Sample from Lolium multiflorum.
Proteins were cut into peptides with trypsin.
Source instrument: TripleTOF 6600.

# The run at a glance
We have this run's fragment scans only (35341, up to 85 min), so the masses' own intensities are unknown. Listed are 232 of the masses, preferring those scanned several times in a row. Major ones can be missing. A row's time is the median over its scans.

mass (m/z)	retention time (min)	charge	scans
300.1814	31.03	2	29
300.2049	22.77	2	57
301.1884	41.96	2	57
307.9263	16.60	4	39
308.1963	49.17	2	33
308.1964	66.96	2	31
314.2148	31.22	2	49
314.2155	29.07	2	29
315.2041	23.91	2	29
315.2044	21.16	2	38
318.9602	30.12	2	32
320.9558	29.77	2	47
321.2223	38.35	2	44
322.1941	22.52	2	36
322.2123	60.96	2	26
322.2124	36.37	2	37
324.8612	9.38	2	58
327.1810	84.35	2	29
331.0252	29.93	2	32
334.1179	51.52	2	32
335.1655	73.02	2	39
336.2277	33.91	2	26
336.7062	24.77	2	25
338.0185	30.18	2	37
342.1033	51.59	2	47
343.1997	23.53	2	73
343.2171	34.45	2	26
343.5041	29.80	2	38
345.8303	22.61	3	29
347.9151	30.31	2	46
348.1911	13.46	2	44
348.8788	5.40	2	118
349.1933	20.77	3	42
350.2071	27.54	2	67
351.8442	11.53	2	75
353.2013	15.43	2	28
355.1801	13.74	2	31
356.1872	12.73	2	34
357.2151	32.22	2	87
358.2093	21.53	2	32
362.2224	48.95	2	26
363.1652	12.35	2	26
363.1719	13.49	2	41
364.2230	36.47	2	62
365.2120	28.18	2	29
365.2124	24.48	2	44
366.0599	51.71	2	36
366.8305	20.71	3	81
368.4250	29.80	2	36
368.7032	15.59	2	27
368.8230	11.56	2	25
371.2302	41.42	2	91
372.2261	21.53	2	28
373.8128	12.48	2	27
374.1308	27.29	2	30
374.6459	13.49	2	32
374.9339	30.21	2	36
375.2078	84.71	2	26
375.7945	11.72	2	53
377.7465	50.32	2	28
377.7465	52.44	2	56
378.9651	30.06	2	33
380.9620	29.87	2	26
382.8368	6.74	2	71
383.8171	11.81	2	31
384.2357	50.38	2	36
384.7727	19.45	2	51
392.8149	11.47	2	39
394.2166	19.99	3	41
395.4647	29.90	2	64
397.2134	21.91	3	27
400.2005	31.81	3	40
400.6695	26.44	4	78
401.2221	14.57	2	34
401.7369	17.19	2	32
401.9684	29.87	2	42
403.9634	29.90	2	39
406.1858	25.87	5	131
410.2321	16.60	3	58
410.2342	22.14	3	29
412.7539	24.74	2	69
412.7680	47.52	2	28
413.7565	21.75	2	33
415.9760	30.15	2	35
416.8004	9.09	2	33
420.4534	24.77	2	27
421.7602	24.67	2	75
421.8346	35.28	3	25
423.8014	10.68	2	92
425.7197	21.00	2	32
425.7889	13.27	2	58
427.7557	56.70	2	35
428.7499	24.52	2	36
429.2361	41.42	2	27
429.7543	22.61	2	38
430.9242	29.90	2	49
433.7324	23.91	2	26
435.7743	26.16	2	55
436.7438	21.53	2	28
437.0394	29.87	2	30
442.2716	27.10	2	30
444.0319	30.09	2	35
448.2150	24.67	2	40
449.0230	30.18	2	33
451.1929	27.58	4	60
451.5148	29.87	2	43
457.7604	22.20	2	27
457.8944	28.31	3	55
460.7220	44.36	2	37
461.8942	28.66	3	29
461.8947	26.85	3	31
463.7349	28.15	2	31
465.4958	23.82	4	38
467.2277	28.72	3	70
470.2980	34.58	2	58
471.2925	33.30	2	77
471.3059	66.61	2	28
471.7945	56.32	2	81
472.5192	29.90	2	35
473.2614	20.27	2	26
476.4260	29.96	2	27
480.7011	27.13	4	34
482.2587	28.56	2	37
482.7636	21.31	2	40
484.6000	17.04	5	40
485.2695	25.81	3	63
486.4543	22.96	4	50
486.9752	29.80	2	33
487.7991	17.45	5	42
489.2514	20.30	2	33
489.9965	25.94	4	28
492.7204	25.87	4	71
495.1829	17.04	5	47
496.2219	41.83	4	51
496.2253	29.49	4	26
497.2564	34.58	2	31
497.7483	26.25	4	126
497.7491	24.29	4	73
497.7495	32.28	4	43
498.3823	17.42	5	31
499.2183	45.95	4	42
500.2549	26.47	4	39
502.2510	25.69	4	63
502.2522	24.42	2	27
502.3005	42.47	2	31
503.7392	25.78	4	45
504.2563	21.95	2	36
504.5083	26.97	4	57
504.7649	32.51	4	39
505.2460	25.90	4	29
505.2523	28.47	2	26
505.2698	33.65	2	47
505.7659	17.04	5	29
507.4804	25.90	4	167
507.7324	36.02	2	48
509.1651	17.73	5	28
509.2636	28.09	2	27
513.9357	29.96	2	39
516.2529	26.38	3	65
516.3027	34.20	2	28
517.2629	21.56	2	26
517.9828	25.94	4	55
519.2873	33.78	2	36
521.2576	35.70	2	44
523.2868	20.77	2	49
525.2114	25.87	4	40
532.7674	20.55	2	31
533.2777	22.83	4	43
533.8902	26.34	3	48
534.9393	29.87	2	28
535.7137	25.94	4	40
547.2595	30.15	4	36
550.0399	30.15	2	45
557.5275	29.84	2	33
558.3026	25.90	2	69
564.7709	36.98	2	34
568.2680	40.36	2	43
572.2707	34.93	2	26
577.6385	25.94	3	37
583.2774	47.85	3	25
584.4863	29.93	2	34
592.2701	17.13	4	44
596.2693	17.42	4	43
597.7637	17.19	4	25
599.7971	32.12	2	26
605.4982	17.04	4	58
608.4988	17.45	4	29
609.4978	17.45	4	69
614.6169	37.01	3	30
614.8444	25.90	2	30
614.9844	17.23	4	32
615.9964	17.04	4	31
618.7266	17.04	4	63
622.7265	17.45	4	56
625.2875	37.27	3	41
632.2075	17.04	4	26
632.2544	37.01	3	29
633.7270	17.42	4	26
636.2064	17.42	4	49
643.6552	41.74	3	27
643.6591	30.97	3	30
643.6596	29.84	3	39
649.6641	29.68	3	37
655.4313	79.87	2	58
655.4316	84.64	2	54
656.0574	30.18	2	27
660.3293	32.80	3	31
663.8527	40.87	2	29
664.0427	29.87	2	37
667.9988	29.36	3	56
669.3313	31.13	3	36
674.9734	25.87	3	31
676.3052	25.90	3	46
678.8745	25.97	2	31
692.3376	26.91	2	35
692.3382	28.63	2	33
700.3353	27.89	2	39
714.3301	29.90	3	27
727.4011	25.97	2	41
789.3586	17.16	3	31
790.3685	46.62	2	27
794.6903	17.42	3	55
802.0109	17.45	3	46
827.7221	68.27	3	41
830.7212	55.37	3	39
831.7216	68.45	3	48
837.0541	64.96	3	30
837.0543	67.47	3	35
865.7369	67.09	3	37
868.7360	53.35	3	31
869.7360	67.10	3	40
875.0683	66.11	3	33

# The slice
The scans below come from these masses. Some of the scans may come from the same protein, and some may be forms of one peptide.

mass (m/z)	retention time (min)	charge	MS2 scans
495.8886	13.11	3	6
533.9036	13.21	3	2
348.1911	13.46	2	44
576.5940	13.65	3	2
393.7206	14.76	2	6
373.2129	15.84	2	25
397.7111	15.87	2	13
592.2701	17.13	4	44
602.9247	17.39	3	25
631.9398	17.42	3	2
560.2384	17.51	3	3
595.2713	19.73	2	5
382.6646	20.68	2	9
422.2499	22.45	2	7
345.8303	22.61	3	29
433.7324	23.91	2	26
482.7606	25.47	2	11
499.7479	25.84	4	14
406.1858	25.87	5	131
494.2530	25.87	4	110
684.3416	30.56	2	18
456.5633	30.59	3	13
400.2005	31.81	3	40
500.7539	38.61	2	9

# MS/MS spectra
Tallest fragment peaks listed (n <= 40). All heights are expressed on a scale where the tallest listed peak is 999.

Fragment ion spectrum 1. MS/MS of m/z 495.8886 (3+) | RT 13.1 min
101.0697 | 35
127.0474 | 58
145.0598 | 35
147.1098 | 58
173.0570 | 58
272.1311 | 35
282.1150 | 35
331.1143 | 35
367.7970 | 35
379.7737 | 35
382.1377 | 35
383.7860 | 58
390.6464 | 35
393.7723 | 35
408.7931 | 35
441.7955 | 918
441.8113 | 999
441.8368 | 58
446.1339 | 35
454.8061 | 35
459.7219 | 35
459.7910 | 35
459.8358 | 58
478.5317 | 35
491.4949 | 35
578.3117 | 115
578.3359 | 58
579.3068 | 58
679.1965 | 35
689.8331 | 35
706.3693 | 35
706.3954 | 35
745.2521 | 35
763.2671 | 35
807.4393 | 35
Peak annotations: 101.0697 [immonium Q] | 145.0598 [a2] | 147.1098 [y1] | 173.0570 [b2] | 446.1339 [b5-H2O] | 459.7219 [y9-NH3²⁺] | 578.3117 [y6] | 579.3068 [y6 M+1] | 706.3693 [y7] | 763.2671 [b8-NH3] | 807.4393 [y8]
Match: GDGSM(+15.99)SQTQSGSTVK
Match probability: 90%
Also possible: n/a
Protein: Protease 1 (P15636, Achromobacter lyticus), a common contaminant

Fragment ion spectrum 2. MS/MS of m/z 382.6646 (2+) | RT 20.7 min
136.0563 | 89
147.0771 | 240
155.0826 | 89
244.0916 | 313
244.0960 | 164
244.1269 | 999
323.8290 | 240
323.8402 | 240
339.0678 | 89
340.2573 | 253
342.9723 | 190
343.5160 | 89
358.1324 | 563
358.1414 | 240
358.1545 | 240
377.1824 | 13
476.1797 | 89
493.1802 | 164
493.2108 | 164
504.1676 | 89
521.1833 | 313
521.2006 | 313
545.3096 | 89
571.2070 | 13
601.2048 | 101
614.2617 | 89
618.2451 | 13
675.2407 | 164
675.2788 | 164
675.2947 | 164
Peak annotations: 147.0771 [y2] | 155.0826 [int. PG] | 244.0916 [b2] | 244.1269 [y3] | 358.1324 [b3] | 504.1676 [b4-NH3] | 521.2006 [b4] | 601.2048 [b5-NH3] | 618.2451 [b5] | 675.2788 [b6]
Match: DQNYPGA
Match probability: 99%
Also possible: n/a
Protein: Protease 1 (P15636, Achromobacter lyticus), a common contaminant

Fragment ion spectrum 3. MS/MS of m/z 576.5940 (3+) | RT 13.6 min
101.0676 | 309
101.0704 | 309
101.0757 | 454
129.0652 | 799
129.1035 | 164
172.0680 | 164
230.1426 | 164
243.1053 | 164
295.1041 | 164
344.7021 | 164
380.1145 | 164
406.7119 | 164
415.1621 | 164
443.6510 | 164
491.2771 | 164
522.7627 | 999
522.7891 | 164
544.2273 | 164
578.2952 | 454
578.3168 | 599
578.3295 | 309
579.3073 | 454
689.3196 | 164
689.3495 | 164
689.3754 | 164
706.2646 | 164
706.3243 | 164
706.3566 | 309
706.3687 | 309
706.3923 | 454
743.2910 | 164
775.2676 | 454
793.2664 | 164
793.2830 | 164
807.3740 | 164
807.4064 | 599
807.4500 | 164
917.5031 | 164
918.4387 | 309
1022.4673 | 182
Against scan 1, this peptide measures about 242.12 Da heavier. Shared peaks include that scan's y6 and y7. Moved by the same mass: scan 1's b2 to 415.1621 (b5 here).
Peak annotations: 101.0704 [a2] | 129.0652 [b2] | 129.1035 [y1-H2O] | 172.0680 [int. NG] | 243.1053 [b3] | 415.1621 [b5] | 491.2771 [y5] | 578.3168 [y6] | 689.3495 [y7-NH3] | 706.2646 [b8] | 706.3243 [y14-NH3²⁺] | 706.3687 [y7] | 775.2676 [b9-H2O] | 793.2830 [b9] | 807.4064 [y8] | 917.5031 [y9-H2O] | 918.4387 [y9-NH3] | 1022.4673 [y10]
Match: GANGDGSM(+15.99)SQTQSGSTVK
Match probability: 90%
Also possible: n/a
Protein: Protease 1 (P15636, Achromobacter lyticus), a common contaminant

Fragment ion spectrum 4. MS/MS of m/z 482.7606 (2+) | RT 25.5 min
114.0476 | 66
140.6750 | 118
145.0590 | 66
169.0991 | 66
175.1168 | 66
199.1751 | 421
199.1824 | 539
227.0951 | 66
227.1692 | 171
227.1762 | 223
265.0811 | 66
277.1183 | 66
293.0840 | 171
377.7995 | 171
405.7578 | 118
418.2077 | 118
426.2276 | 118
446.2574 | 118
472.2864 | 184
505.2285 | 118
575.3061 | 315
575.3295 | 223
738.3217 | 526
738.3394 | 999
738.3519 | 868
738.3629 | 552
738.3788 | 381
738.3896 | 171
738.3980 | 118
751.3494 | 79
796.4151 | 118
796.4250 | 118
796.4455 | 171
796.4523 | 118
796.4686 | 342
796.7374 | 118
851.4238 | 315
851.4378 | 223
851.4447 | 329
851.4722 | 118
Peak annotations: 175.1168 [y1] | 199.1824 [a2] | 227.1762 [b2] | 426.2276 [y7²⁺] | 446.2574 [y4] | 575.3061 [y5] | 738.3394 [y6] | 851.4238 [y7]
Match: IIM(+31.99)ELSAR
Match probability: 90%
Also possible: n/a
Protein: Aldehyde dehydrogenase domain-containing protein (QYE76_029329, A0AAD8QMM2)

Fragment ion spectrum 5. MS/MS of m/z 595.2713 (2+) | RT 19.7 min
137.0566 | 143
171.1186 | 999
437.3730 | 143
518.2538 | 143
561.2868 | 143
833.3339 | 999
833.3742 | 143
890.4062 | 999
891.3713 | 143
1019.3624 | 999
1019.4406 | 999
Peak annotations: 171.1186 [b2] | 518.2538 [y4] | 833.3742 [y7] | 890.4062 [y8] | 1019.4406 [y9]
Match: VAEGDAEDIDR
Match probability: 90%
Also possible: n/a
Protein: Aldehyde dehydrogenase domain-containing protein (QYE76_029329, A0AAD8QMM2)

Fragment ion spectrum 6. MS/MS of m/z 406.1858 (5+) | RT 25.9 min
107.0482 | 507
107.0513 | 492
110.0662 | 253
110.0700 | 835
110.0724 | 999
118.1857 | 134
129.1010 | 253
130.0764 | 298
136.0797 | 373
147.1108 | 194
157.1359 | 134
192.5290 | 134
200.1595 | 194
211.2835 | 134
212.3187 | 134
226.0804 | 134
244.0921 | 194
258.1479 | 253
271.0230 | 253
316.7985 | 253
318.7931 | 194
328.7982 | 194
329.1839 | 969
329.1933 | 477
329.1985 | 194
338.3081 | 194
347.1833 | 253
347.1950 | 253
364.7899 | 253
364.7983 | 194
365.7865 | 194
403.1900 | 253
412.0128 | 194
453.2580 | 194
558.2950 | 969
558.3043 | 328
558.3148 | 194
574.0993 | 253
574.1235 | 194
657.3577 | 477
Peak annotations: 110.0724 [immonium H] | 129.1010 [y1-H2O] | 147.1108 [y1] | 258.1479 [y2-H2O] | 329.1839 [y6²⁺] | 347.1950 [y3] | 558.3043 [y10²⁺] | 657.3577 [y6]
Match: DQNYPGAIAIHHPNVAEK plus an iron(III) ion in place of three protons (+52.911 Da), site not determined
Match probability: 40%
Also possible: n/a
Protein: Protease 1 (P15636, Achromobacter lyticus), a common contaminant, if the peptide is right

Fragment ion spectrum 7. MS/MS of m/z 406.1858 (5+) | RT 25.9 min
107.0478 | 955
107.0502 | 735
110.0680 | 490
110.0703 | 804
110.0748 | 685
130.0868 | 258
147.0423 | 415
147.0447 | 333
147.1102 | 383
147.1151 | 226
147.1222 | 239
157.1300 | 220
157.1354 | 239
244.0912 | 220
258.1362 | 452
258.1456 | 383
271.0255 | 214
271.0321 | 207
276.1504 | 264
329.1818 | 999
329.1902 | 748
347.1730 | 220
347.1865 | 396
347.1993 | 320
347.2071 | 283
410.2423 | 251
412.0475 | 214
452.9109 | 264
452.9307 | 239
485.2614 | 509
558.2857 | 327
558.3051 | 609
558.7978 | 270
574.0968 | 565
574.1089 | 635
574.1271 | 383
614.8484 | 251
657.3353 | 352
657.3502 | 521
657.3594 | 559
Peak annotations: 110.0703 [immonium H] | 130.0868 [y1-NH3] | 147.1151 [y1] | 258.1456 [y2-H2O] | 276.1504 [y2] | 329.1818 [y6²⁺] | 347.1865 [y3] | 410.2423 [y11³⁺] | 452.9109 [y13³⁺] | 485.2614 [y14³⁺] | 558.3051 [y10²⁺] | 558.7978 [y10²⁺ M+1] | 574.1089 [b4] | 614.8484 [y11²⁺] | 657.3594 [y6]
Match: DQNYPGAIAIHHPNVAEK plus an iron(III) ion in place of three protons (+52.911 Da), site not determined
Match probability: 40%
Also possible: n/a
Protein: Protease 1 (P15636, Achromobacter lyticus), a common contaminant, if the peptide is right

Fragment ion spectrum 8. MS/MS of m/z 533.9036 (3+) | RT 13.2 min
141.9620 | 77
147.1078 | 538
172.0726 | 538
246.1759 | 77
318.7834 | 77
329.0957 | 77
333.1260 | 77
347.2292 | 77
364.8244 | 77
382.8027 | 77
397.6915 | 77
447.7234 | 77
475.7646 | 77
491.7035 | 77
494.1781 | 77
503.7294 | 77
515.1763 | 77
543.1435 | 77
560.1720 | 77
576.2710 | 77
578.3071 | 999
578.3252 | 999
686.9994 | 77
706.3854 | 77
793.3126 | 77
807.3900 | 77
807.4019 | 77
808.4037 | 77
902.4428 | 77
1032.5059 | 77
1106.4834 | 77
Relative to scan 1, the neutral mass is about 114.04 Da heavier. Shared peaks include scan 1's y1, y6 and y7.
Peak annotations: 147.1078 [y1] | 172.0726 [b2] | 246.1759 [y2] | 347.2292 [y3] | 560.1720 [b6-H2O] | 576.2710 [y11-H2O²⁺] | 578.3071 [y6] | 706.3854 [y7] | 807.4019 [y8] | 808.4037 [y8 M+1]
Match: NGDGSM(+15.99)SQTQSGSTVK
Match probability: 90%
Also possible: n/a
Protein: Protease 1 (P15636, Achromobacter lyticus), a common contaminant

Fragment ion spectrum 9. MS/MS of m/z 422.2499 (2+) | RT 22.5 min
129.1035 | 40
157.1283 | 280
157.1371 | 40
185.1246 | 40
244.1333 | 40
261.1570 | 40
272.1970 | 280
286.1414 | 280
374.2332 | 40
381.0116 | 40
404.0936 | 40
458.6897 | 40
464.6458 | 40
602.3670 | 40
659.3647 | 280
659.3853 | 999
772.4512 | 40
Peak annotations: 129.1035 [y1-H2O] | 157.1371 [a2] | 185.1246 [b2] | 244.1333 [y2-NH3] | 261.1570 [y2] | 286.1414 [int. GVE] | 374.2332 [y3] | 602.3670 [y5] | 659.3647 [y6] | 772.4512 [y7]
Match: AIGVEINK
Match probability: 99%
Also possible: n/a
Protein: 60S ribosomal protein L21 (QYE76_070880, A0AAD8WEV6)

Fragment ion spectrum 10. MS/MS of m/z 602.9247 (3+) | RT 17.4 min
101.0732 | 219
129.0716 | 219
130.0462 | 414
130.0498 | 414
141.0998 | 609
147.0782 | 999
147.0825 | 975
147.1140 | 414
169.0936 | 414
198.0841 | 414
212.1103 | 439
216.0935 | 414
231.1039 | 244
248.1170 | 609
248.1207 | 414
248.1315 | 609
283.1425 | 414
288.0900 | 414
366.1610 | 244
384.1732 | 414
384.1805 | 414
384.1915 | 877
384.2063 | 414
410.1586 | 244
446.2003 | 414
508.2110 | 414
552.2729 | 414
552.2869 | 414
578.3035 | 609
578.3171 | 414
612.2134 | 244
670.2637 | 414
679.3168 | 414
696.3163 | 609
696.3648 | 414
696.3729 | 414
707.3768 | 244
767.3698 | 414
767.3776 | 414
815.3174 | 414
Peak annotations: 101.0732 [immonium Q] | 130.0498 [y1-NH3] | 141.0998 [a2] | 147.0782 [y1] | 169.0936 [b2] | 198.0841 [int. ASG-H2O] | 216.0935 [int. ASG] | 231.1039 [y2-NH3] | 248.1207 [y2] | 283.1425 [b3] | 384.1915 [b4] | 446.2003 [y4-NH3] | 552.2729 [b6] | 679.3168 [b8-NH3] | 696.3163 [b8] | 767.3698 [b9]
Match: APNTPASGANGDGSM(+15.99)SQTQ
Match probability: 90%
Also possible: n/a
Protein: Protease 1 (P15636, Achromobacter lyticus), a common contaminant

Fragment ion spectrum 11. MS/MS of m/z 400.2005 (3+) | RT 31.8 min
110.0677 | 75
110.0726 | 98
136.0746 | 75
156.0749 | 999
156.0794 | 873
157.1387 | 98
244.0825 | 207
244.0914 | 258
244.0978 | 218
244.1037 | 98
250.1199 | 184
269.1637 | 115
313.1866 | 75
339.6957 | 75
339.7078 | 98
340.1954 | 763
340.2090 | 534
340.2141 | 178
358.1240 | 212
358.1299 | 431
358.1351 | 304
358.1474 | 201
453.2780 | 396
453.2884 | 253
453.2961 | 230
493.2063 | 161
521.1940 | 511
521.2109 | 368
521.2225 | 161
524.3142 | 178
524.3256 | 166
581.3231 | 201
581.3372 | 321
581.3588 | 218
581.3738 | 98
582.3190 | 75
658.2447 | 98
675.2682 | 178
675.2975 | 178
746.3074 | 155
Against scan 2, the neutral mass is about 434.27 Da heavier. The peaks in common include that scan's b2, b3, b4 and b6. Moved by the same mass: that scan's y2 to 581.3372 (y6 here).
Peak annotations: 110.0726 [immonium H] | 136.0746 [immonium Y] | 156.0749 [y1] | 244.0914 [b2] | 313.1866 [int. GAIA] | 339.6957 [y7²⁺] | 340.1954 [y3] | 358.1351 [b3] | 453.2780 [y4] | 493.2063 [a4] | 521.1940 [b4] | 524.3142 [y5] | 581.3372 [y6] | 658.2447 [b6-NH3] | 675.2682 [b6] | 746.3074 [b7]
Match: DQNYPGAIAIH
Match probability: 99%
Also possible: n/a
Protein: Protease 1 (P15636, Achromobacter lyticus), a common contaminant

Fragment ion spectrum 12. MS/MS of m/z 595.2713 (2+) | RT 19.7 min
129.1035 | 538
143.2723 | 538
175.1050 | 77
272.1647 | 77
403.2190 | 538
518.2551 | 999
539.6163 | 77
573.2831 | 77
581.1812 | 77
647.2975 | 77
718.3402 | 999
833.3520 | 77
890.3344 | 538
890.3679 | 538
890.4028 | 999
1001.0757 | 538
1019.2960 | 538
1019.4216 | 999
Peak annotations: 272.1647 [a3] | 403.2190 [y3] | 518.2551 [y4] | 647.2975 [y5] | 718.3402 [y6] | 833.3520 [y7] | 890.3679 [y8] | 1019.4216 [y9]
Match: VAEGDAEDIDR
Match probability: 99%
Also possible: n/a
Protein: Aldehyde dehydrogenase domain-containing protein (QYE76_029329, A0AAD8QMM2)

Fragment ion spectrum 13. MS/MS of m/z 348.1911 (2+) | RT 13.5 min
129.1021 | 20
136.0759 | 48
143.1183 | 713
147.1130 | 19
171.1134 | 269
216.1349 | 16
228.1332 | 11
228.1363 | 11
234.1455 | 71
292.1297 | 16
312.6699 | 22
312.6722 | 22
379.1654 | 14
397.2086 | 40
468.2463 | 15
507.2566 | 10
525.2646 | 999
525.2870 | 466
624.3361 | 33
Peak annotations: 129.1021 [y1-H2O] | 136.0759 [immonium Y] | 143.1183 [a2] | 147.1130 [y1] | 171.1134 [b2] | 216.1349 [y2-H2O] | 228.1332 [b3] | 234.1455 [y2] | 292.1297 [int. GAY] | 312.6722 [y6²⁺] | 379.1654 [int. GAYS] | 397.2086 [y3] | 468.2463 [y4] | 507.2566 [y5-H2O] | 525.2646 [y5] | 624.3361 [y6]
Match: AVGAYSK
Match probability: 99%
Also possible: n/a
Protein: Protease 1 (P15636, Achromobacter lyticus), a common contaminant

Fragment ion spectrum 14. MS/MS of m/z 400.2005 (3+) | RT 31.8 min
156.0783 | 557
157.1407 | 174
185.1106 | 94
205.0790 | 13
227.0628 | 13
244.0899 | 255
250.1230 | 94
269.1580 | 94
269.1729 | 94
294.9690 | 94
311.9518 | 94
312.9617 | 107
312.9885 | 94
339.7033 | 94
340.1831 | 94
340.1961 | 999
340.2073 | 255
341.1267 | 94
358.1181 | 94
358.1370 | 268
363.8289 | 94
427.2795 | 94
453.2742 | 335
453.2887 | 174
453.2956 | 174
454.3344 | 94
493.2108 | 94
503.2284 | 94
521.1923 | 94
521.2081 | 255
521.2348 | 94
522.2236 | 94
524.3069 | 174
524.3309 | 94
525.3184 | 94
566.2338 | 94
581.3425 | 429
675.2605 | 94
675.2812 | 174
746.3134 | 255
Same precursor as scan 11 and at about the same time. Shared peaks include that scan's b4, b6, b7, y1, y3, y4, y6 and y7²⁺.
Peak annotations: 156.0783 [y1] | 227.0628 [b2-NH3] | 244.0899 [b2] | 269.1580 [y2] | 339.7033 [y7²⁺] | 340.1961 [y3] | 358.1370 [b3] | 453.2887 [y4] | 493.2108 [a4] | 503.2284 [int. QNYP] | 521.1923 [b4] | 524.3309 [y5] | 581.3425 [y6] | 675.2812 [b6] | 746.3134 [b7]
Match: DQNYPGAIAIH
Match probability: 99%
Also possible: n/a
Protein: Protease 1 (P15636, Achromobacter lyticus), a common contaminant

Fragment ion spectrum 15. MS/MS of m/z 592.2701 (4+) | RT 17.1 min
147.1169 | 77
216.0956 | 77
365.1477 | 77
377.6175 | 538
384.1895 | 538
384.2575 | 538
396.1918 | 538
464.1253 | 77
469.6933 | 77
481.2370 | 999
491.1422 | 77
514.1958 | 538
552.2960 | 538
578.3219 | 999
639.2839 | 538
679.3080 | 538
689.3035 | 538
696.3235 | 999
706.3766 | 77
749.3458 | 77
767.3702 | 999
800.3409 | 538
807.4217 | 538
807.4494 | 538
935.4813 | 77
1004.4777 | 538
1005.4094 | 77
Against scan 10, this peptide measures about 559.30 Da heavier. Shared peaks include that scan's b4, b8 and b9. Shifted by that mass: that scan's y1 to 706.3766 (y7 here), y2 to 807.4217 (y8 here).
Peak annotations: 147.1169 [y1] | 216.0956 [int. NT] | 384.1895 [b4] | 481.2370 [b5] | 552.2960 [b6] | 578.3219 [y6] | 679.3080 [b8-NH3] | 696.3235 [b8] | 706.3766 [y7] | 749.3458 [b9-H2O] | 767.3702 [b9] | 800.3409 [y16²⁺] | 807.4217 [y8] | 935.4813 [y9] | 1004.4777 [y10-H2O]
Match: APNTPASGANGDGSM(+15.99)SQTQSGSTVK
Match probability: 90%
Also possible: n/a
Protein: Protease 1 (P15636, Achromobacter lyticus), a common contaminant

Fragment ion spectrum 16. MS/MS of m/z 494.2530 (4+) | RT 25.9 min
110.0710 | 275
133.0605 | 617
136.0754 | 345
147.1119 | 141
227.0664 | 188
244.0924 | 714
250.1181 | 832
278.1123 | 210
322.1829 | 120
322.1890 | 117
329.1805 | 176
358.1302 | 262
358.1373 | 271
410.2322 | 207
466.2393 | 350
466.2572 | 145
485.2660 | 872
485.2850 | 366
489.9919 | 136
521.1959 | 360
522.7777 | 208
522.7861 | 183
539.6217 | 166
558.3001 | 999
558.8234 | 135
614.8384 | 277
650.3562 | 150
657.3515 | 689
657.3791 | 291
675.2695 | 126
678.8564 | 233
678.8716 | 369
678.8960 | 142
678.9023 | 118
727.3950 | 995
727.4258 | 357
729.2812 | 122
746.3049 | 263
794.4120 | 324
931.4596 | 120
Compared with scan 11, the neutral mass is about 775.40 Da heavier. The peaks in common include scan 11's b2, b3, b4, b6 and b7. Moved by the same mass, divided by the ion's charge: scan 11's y1 to 931.4596 (y8 here), y7²⁺ to 727.3950 (y14²⁺ here).
Peak annotations: 110.0710 [immonium H] | 136.0754 [immonium Y] | 147.1119 [y1] | 227.0664 [b2-NH3] | 244.0924 [b2] | 250.1181 [int. NY-CO] | 278.1123 [int. NY] | 322.1829 [int. AIH] | 329.1805 [y6²⁺] | 358.1373 [b3] | 410.2322 [y11³⁺] | 466.2393 [y8²⁺] | 485.2660 [y14³⁺] | 489.9919 [parent-NH3⁴⁺] | 521.1959 [b4] | 522.7861 [y9²⁺] | 539.6217 [y15³⁺] | 558.3001 [y10²⁺] | 614.8384 [y11²⁺] | 650.3562 [y12²⁺] | 657.3515 [y6] | 675.2695 [b6] | 678.8716 [y13²⁺] | 727.3950 [y14²⁺] | 729.2812 [b7-NH3] | 746.3049 [b7] | 794.4120 [y7] | 931.4596 [y8]
Match: DQNYPGAIAIHHPNVAEK
Match probability: 99%
Also possible: n/a
Protein: Protease 1 (P15636, Achromobacter lyticus), a common contaminant

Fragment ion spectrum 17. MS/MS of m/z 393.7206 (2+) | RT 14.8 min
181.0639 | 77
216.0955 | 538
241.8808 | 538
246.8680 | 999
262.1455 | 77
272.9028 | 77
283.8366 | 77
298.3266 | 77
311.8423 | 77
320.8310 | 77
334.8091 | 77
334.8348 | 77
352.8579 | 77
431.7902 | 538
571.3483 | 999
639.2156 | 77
Peak annotations: 216.0955 [b2] | 262.1455 [y2] | 571.3483 [y5]
Match: SQPIVDK
Match probability: 90%
Also possible: n/a
Protein: monodehydroascorbate reductase (NADH) (QYE76_032520, A0AAD8QVX2)

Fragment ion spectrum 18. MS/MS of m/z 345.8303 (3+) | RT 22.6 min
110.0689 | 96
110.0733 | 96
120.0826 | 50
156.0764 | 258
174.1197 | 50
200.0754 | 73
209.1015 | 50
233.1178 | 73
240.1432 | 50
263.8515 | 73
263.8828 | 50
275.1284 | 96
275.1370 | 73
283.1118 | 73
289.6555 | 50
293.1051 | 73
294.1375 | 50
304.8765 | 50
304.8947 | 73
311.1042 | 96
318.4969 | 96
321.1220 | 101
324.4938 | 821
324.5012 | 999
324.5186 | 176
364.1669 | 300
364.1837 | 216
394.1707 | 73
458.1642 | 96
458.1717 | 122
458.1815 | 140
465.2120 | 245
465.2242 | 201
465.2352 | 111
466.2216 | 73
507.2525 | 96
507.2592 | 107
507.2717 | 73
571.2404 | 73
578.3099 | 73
Peak annotations: 110.0733 [immonium H] | 120.0826 [immonium F] | 156.0764 [y1] | 233.1178 [y4²⁺] | 275.1284 [y2-H2O] | 283.1118 [a2] | 289.6555 [y5²⁺] | 293.1051 [b2-H2O] | 311.1042 [b2] | 324.4938 [parent-CH4SO³⁺] | 364.1669 [y3] | 394.1707 [b3-CH4SO] | 458.1717 [b3] | 465.2242 [y4] | 466.2216 [y4 M+1] | 507.2592 [b4-CH4SO] | 571.2404 [b4] | 578.3099 [y5]
Match: M(+15.99)YFLTAHH
Match probability: 99%
Also possible: n/a
Protein: Protease 1 (P15636, Achromobacter lyticus), a common contaminant

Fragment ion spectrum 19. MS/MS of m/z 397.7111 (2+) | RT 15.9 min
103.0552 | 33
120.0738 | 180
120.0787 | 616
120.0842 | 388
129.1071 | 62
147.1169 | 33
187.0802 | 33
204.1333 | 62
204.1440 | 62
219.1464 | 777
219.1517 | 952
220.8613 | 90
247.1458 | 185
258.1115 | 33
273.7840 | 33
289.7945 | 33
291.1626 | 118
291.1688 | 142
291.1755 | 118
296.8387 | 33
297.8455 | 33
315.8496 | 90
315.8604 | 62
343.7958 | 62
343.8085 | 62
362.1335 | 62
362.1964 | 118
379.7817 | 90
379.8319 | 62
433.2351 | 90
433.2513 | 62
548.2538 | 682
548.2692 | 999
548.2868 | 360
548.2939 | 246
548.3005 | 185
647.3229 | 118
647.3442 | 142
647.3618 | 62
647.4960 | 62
Peak annotations: 120.0787 [immonium F] | 147.1169 [y1] | 204.1333 [y2] | 219.1517 [a2] | 247.1458 [b2] | 258.1115 [int. DAA] | 291.1688 [y3] | 362.1964 [y4] | 433.2351 [y5] | 548.2692 [y6] | 647.3442 [y7]
Match: FVDAASGK
Match probability: 90%
Also possible: n/a
Protein: Aldehyde dehydrogenase domain-containing protein (QYE76_029329, A0AAD8QMM2)

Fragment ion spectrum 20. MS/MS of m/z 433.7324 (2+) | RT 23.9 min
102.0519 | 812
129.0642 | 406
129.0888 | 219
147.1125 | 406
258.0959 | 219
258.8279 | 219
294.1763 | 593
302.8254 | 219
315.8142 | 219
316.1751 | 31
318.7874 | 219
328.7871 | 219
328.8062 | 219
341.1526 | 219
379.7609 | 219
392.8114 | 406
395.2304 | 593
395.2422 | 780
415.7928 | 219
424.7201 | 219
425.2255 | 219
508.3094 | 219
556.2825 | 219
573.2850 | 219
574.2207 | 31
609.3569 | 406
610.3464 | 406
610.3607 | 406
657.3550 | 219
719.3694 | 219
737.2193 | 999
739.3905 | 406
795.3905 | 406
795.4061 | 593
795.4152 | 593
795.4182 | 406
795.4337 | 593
Peak annotations: 102.0519 [immonium E] | 129.0642 [b2] | 147.1125 [y1] | 294.1763 [y2] | 395.2304 [y3] | 424.7201 [parent-H2O²⁺] | 425.2255 [parent-NH3²⁺] | 508.3094 [y4] | 573.2850 [b6] | 609.3569 [y5] | 795.4182 [y7]
Match: AGETITFK
Match probability: 90%
Also possible: n/a
Protein: Plastocyanin (QYE76_016902, A0AAD8Q8T4)

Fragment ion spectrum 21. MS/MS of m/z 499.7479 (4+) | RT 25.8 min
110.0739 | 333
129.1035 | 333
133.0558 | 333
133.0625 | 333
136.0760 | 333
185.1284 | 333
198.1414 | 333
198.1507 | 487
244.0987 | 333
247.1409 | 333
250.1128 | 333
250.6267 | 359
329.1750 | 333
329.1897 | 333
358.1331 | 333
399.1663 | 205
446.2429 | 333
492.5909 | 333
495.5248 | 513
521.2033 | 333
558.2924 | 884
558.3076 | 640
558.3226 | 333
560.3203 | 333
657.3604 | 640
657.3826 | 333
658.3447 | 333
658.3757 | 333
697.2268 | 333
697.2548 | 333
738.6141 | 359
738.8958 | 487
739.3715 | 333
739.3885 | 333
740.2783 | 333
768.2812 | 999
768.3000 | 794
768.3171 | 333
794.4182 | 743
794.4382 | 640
Peak annotations: nothing assigned
Match: unknown

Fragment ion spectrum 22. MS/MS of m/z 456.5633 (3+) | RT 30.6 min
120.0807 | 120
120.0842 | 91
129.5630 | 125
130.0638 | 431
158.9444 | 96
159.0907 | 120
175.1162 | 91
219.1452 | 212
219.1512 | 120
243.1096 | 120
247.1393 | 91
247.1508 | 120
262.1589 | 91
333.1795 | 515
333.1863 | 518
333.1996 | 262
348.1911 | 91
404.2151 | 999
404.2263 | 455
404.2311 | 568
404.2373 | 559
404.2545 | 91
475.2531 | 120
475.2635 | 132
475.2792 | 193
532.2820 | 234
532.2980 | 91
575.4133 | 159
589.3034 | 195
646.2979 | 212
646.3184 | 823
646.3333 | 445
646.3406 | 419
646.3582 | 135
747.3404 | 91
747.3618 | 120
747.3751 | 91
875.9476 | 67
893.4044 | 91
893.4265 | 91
Peak annotations: 120.0807 [immonium F] | 159.0907 [immonium W] | 175.1162 [y1] | 219.1512 [a2] | 243.1096 [int. GGGA] | 247.1393 [b2] | 262.1589 [y2] | 333.1863 [y3] | 348.1911 [b3] | 404.2263 [y4] | 475.2635 [y5] | 532.2820 [y6] | 589.3034 [y7] | 646.3333 [y8] | 747.3751 [y9] | 893.4044 [b9]
Match: VFTSWTGGGAAASR
Match probability: 99%
Also possible: n/a
Protein: Protease 1 (P15636, Achromobacter lyticus), a common contaminant

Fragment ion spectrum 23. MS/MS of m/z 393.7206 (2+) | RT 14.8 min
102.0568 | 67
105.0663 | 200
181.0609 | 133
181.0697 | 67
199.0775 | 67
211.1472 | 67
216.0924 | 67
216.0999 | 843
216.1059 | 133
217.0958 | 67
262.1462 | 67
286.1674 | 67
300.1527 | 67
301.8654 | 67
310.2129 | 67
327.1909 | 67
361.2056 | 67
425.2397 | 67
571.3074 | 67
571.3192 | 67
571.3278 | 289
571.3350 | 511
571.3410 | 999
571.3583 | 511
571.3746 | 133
The same precursor as scan 17 and at about the same time. Recurring here: that scan's b2, y2 and y5.
Peak annotations: 199.0775 [b2-NH3] | 211.1472 [int. PI] | 216.0999 [b2] | 262.1462 [y2] | 286.1674 [y5²⁺] | 310.2129 [int. PIV] | 361.2056 [y3] | 425.2397 [int. PIVD] | 571.3410 [y5]
Match: SQPIVDK
Match probability: 95%
Also possible: n/a
Protein: monodehydroascorbate reductase (NADH) (QYE76_032520, A0AAD8QVX2)

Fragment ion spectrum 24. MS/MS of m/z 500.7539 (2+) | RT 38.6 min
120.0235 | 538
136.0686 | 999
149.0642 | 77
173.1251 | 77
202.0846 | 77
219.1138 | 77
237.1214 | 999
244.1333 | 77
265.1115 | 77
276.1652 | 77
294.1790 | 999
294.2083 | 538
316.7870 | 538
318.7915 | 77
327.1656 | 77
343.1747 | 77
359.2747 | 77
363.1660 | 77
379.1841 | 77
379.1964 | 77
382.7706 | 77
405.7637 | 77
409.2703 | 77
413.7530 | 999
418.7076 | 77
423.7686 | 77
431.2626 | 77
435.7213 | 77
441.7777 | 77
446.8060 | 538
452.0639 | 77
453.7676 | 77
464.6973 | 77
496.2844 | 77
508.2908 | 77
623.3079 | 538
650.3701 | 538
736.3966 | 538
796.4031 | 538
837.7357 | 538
Peak annotations: 237.1214 [a2] | 265.1115 [b2] | 294.1790 [y2] | 508.2908 [y4] | 623.3079 [y5] | 736.3966 [y6]
Match: YTLDVDFK
Match probability: 99%
Also possible: n/a
Protein: 60S ribosomal protein L27 (QYE76_036784, A0AAD8R2G5)

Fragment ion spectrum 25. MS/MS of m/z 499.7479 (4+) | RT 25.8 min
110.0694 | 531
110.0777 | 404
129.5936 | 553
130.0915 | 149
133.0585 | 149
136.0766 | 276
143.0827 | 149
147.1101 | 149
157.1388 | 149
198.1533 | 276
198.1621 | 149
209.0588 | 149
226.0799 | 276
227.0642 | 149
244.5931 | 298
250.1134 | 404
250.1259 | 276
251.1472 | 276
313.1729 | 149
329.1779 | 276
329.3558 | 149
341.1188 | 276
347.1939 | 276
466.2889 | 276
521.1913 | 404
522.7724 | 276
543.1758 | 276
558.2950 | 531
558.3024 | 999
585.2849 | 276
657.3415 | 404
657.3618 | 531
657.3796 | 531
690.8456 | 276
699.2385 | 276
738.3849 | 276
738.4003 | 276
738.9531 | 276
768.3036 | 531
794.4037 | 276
Peak annotations: 110.0694 [immonium H] | 136.0766 [immonium Y] | 147.1101 [y1] | 329.1779 [y6²⁺] | 347.1939 [y3] | 522.7724 [y9²⁺] | 543.1758 [b4] | 558.3024 [y10²⁺] | 657.3618 [y6] | 768.3036 [b7] | 794.4037 [y7]
Match: DQNYPGAIAIHHPNVAEK plus a sodium ion in place of a proton (+21.982 Da), site not determined
Match probability: 40%
Also possible: n/a
Protein: Protease 1 (P15636, Achromobacter lyticus), a common contaminant, if the peptide is right

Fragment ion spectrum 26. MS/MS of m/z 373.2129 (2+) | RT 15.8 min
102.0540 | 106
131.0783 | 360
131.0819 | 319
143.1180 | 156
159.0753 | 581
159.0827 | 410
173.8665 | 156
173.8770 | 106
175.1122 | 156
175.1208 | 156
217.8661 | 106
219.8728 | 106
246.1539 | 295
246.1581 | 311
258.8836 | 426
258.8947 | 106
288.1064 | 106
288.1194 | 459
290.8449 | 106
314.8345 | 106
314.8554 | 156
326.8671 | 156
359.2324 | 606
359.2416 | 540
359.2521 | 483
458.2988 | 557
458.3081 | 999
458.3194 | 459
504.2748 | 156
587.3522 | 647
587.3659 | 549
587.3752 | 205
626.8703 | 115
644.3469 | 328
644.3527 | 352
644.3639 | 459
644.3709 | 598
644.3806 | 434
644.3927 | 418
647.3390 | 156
Peak annotations: 102.0540 [immonium E] | 131.0819 [a2] | 159.0753 [b2] | 175.1208 [y1] | 246.1581 [y2] | 288.1194 [b3] | 359.2416 [y3] | 458.3081 [y4] | 587.3522 [y5] | 644.3709 [y6]
Match: TGEVIAR
Match probability: 99%
Also possible: n/a
Protein: Aldehyde dehydrogenase domain-containing protein (QYE76_029329, A0AAD8QMM2)

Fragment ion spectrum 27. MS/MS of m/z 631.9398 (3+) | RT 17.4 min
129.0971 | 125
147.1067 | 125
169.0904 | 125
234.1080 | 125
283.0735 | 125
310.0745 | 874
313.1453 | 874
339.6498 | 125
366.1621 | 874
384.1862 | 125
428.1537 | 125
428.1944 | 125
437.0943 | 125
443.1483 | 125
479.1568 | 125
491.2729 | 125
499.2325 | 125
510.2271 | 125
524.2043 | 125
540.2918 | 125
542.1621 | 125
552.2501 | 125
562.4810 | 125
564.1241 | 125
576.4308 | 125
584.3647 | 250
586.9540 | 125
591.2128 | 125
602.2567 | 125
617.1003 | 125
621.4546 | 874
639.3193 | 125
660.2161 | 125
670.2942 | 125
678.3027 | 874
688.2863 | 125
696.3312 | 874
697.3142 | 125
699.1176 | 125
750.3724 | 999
Peak annotations: 234.1080 [y2] | 313.1453 [int. PNT] | 384.1862 [b4] | 696.3312 [b8]
Match: APNTPASGANGDGSM(+15.99)SQTQS
Match probability: 85%
Also possible: n/a
Protein: Protease 1 (P15636, Achromobacter lyticus), a common contaminant

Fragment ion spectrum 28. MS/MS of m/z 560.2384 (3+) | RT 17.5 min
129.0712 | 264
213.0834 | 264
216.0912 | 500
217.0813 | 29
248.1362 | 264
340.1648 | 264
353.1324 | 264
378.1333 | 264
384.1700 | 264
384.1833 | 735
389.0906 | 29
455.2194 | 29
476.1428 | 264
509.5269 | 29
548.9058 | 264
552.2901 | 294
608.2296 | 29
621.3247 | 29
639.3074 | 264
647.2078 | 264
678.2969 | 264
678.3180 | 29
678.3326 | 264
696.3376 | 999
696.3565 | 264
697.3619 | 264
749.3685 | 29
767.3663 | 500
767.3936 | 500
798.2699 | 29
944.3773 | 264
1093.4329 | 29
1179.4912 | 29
Relative to scan 15, the neutral mass is about 687.36 Da lighter. Recurring here: scan 15's b4, b6, b8 and b9.
Peak annotations: 384.1833 [b4] | 552.2901 [b6] | 608.2296 [y6-H2O] | 639.3074 [b7] | 678.3180 [b8-H2O] | 696.3376 [b8] | 749.3685 [b9-H2O] | 767.3663 [b9] | 798.2699 [y8] | 1093.4329 [b13-NH3] | 1179.4912 [b14-H2O]
Match: APNTPASGANGDGSM(+15.99)SQT
Match probability: 90%
Also possible: n/a
Protein: Protease 1 (P15636, Achromobacter lyticus), a common contaminant

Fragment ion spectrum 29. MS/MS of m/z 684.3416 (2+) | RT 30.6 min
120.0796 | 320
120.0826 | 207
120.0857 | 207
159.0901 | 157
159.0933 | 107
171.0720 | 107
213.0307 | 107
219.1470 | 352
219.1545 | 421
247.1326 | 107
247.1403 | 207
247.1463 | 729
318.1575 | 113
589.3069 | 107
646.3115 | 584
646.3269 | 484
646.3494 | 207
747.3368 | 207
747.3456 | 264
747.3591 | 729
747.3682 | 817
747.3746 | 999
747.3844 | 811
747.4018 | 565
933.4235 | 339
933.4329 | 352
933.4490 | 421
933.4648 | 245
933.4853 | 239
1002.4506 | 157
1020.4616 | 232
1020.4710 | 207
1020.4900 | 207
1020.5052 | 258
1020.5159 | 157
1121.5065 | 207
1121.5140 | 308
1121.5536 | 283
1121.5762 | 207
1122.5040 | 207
Same neutral mass as scan 22, at another charge and at about the same time. Shared peaks include that scan's b2, y7, y8 and y9.
Peak annotations: 120.0796 [immonium F] | 159.0901 [immonium W] | 219.1470 [a2] | 247.1463 [b2] | 589.3069 [y7] | 646.3269 [y8] | 747.3746 [y9] | 933.4490 [y10] | 1020.4900 [y11] | 1121.5140 [y12] | 1122.5040 [y12 M+1]
Match: VFTSWTGGGAAASR
Match probability: 90%
Also possible: n/a
Protein: Protease 1 (P15636, Achromobacter lyticus), a common contaminant

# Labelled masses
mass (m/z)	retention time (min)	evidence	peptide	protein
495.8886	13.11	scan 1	GDGSM(+15.99)SQTQSGSTVK	Protease 1 (P15636) of Achromobacter lyticus, a contaminant
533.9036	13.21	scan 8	NGDGSM(+15.99)SQTQSGSTVK	Protease 1 (P15636) of Achromobacter lyticus, a contaminant
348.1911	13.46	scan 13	AVGAYSK	Protease 1 (P15636) of Achromobacter lyticus, a contaminant
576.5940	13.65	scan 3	GANGDGSM(+15.99)SQTQSGSTVK	Protease 1 (P15636) of Achromobacter lyticus, a contaminant
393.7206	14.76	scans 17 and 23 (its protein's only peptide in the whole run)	SQPIVDK	monodehydroascorbate reductase (NADH) (A0AAD8QVX2) (rests on one peptide)
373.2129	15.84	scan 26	TGEVIAR	Aldehyde dehydrogenase domain-containing protein (A0AAD8QMM2)
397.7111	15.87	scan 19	FVDAASGK	Aldehyde dehydrogenase domain-containing protein (A0AAD8QMM2)
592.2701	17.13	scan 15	APNTPASGANGDGSM(+15.99)SQTQSGSTVK	Protease 1 (P15636) of Achromobacter lyticus, a contaminant
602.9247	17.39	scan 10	APNTPASGANGDGSM(+15.99)SQTQ	Protease 1 (P15636) of Achromobacter lyticus, a contaminant
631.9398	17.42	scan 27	APNTPASGANGDGSM(+15.99)SQTQS	Protease 1 (P15636) of Achromobacter lyticus, a contaminant
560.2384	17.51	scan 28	APNTPASGANGDGSM(+15.99)SQT	Protease 1 (P15636) of Achromobacter lyticus, a contaminant
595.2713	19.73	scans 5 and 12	VAEGDAEDIDR	Aldehyde dehydrogenase domain-containing protein (A0AAD8QMM2)
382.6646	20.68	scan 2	DQNYPGA	Protease 1 (P15636) of Achromobacter lyticus, a contaminant
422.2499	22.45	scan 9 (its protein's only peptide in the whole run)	AIGVEINK	60S ribosomal protein L21 (A0AAD8WEV6) (rests on one peptide)
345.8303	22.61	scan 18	M(+15.99)YFLTAHH	Protease 1 (P15636) of Achromobacter lyticus, a contaminant
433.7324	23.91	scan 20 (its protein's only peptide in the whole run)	AGETITFK	Plastocyanin (A0AAD8Q8T4) (rests on one peptide)
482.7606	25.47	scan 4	IIM(+31.99)ELSAR	Aldehyde dehydrogenase domain-containing protein (A0AAD8QMM2)
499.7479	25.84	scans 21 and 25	DQNYPGAIAIHHPNVAEK with a sodium ion in place of a proton (+21.982 Da) (unlocalised) (only a guess)	Protease 1 (P15636) of Achromobacter lyticus, a contaminant, if the peptide is right
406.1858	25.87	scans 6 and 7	DQNYPGAIAIHHPNVAEK, carrying an iron(III) ion in place of three protons (+52.911 Da) at an undetermined site (only a guess)	Protease 1 (P15636) of Achromobacter lyticus, a contaminant, if the peptide is right
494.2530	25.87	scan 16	DQNYPGAIAIHHPNVAEK	Protease 1 (P15636) of Achromobacter lyticus, a contaminant
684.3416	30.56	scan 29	VFTSWTGGGAAASR	Protease 1 (P15636) of Achromobacter lyticus, a contaminant
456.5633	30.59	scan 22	VFTSWTGGGAAASR	Protease 1 (P15636) of Achromobacter lyticus, a contaminant
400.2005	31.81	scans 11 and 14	DQNYPGAIAIH	Protease 1 (P15636) of Achromobacter lyticus, a contaminant
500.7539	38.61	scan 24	YTLDVDFK	60S ribosomal protein L27 (A0AAD8R2G5)

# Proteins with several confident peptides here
- Scans 1, 2, 3, 8, 10, 11, 13, 14, 15, 16, 18, 22, 27, 28 and 29: 13 peptides of Protease 1 (P15636, Achromobacter lyticus), a common contaminant. These scans cover residues 229-235, 255-262, 287-311, 343-360 and 435-448 of its 653 residues. Scans 6, 7 and 25 may belong here too.
- Scans 4, 5, 12, 19 and 26: 4 peptides of Aldehyde dehydrogenase domain-containing protein (QYE76_029329, A0AAD8QMM2). These scans cover residues 72-79, 88-105 and 295-302 of its 544 residues.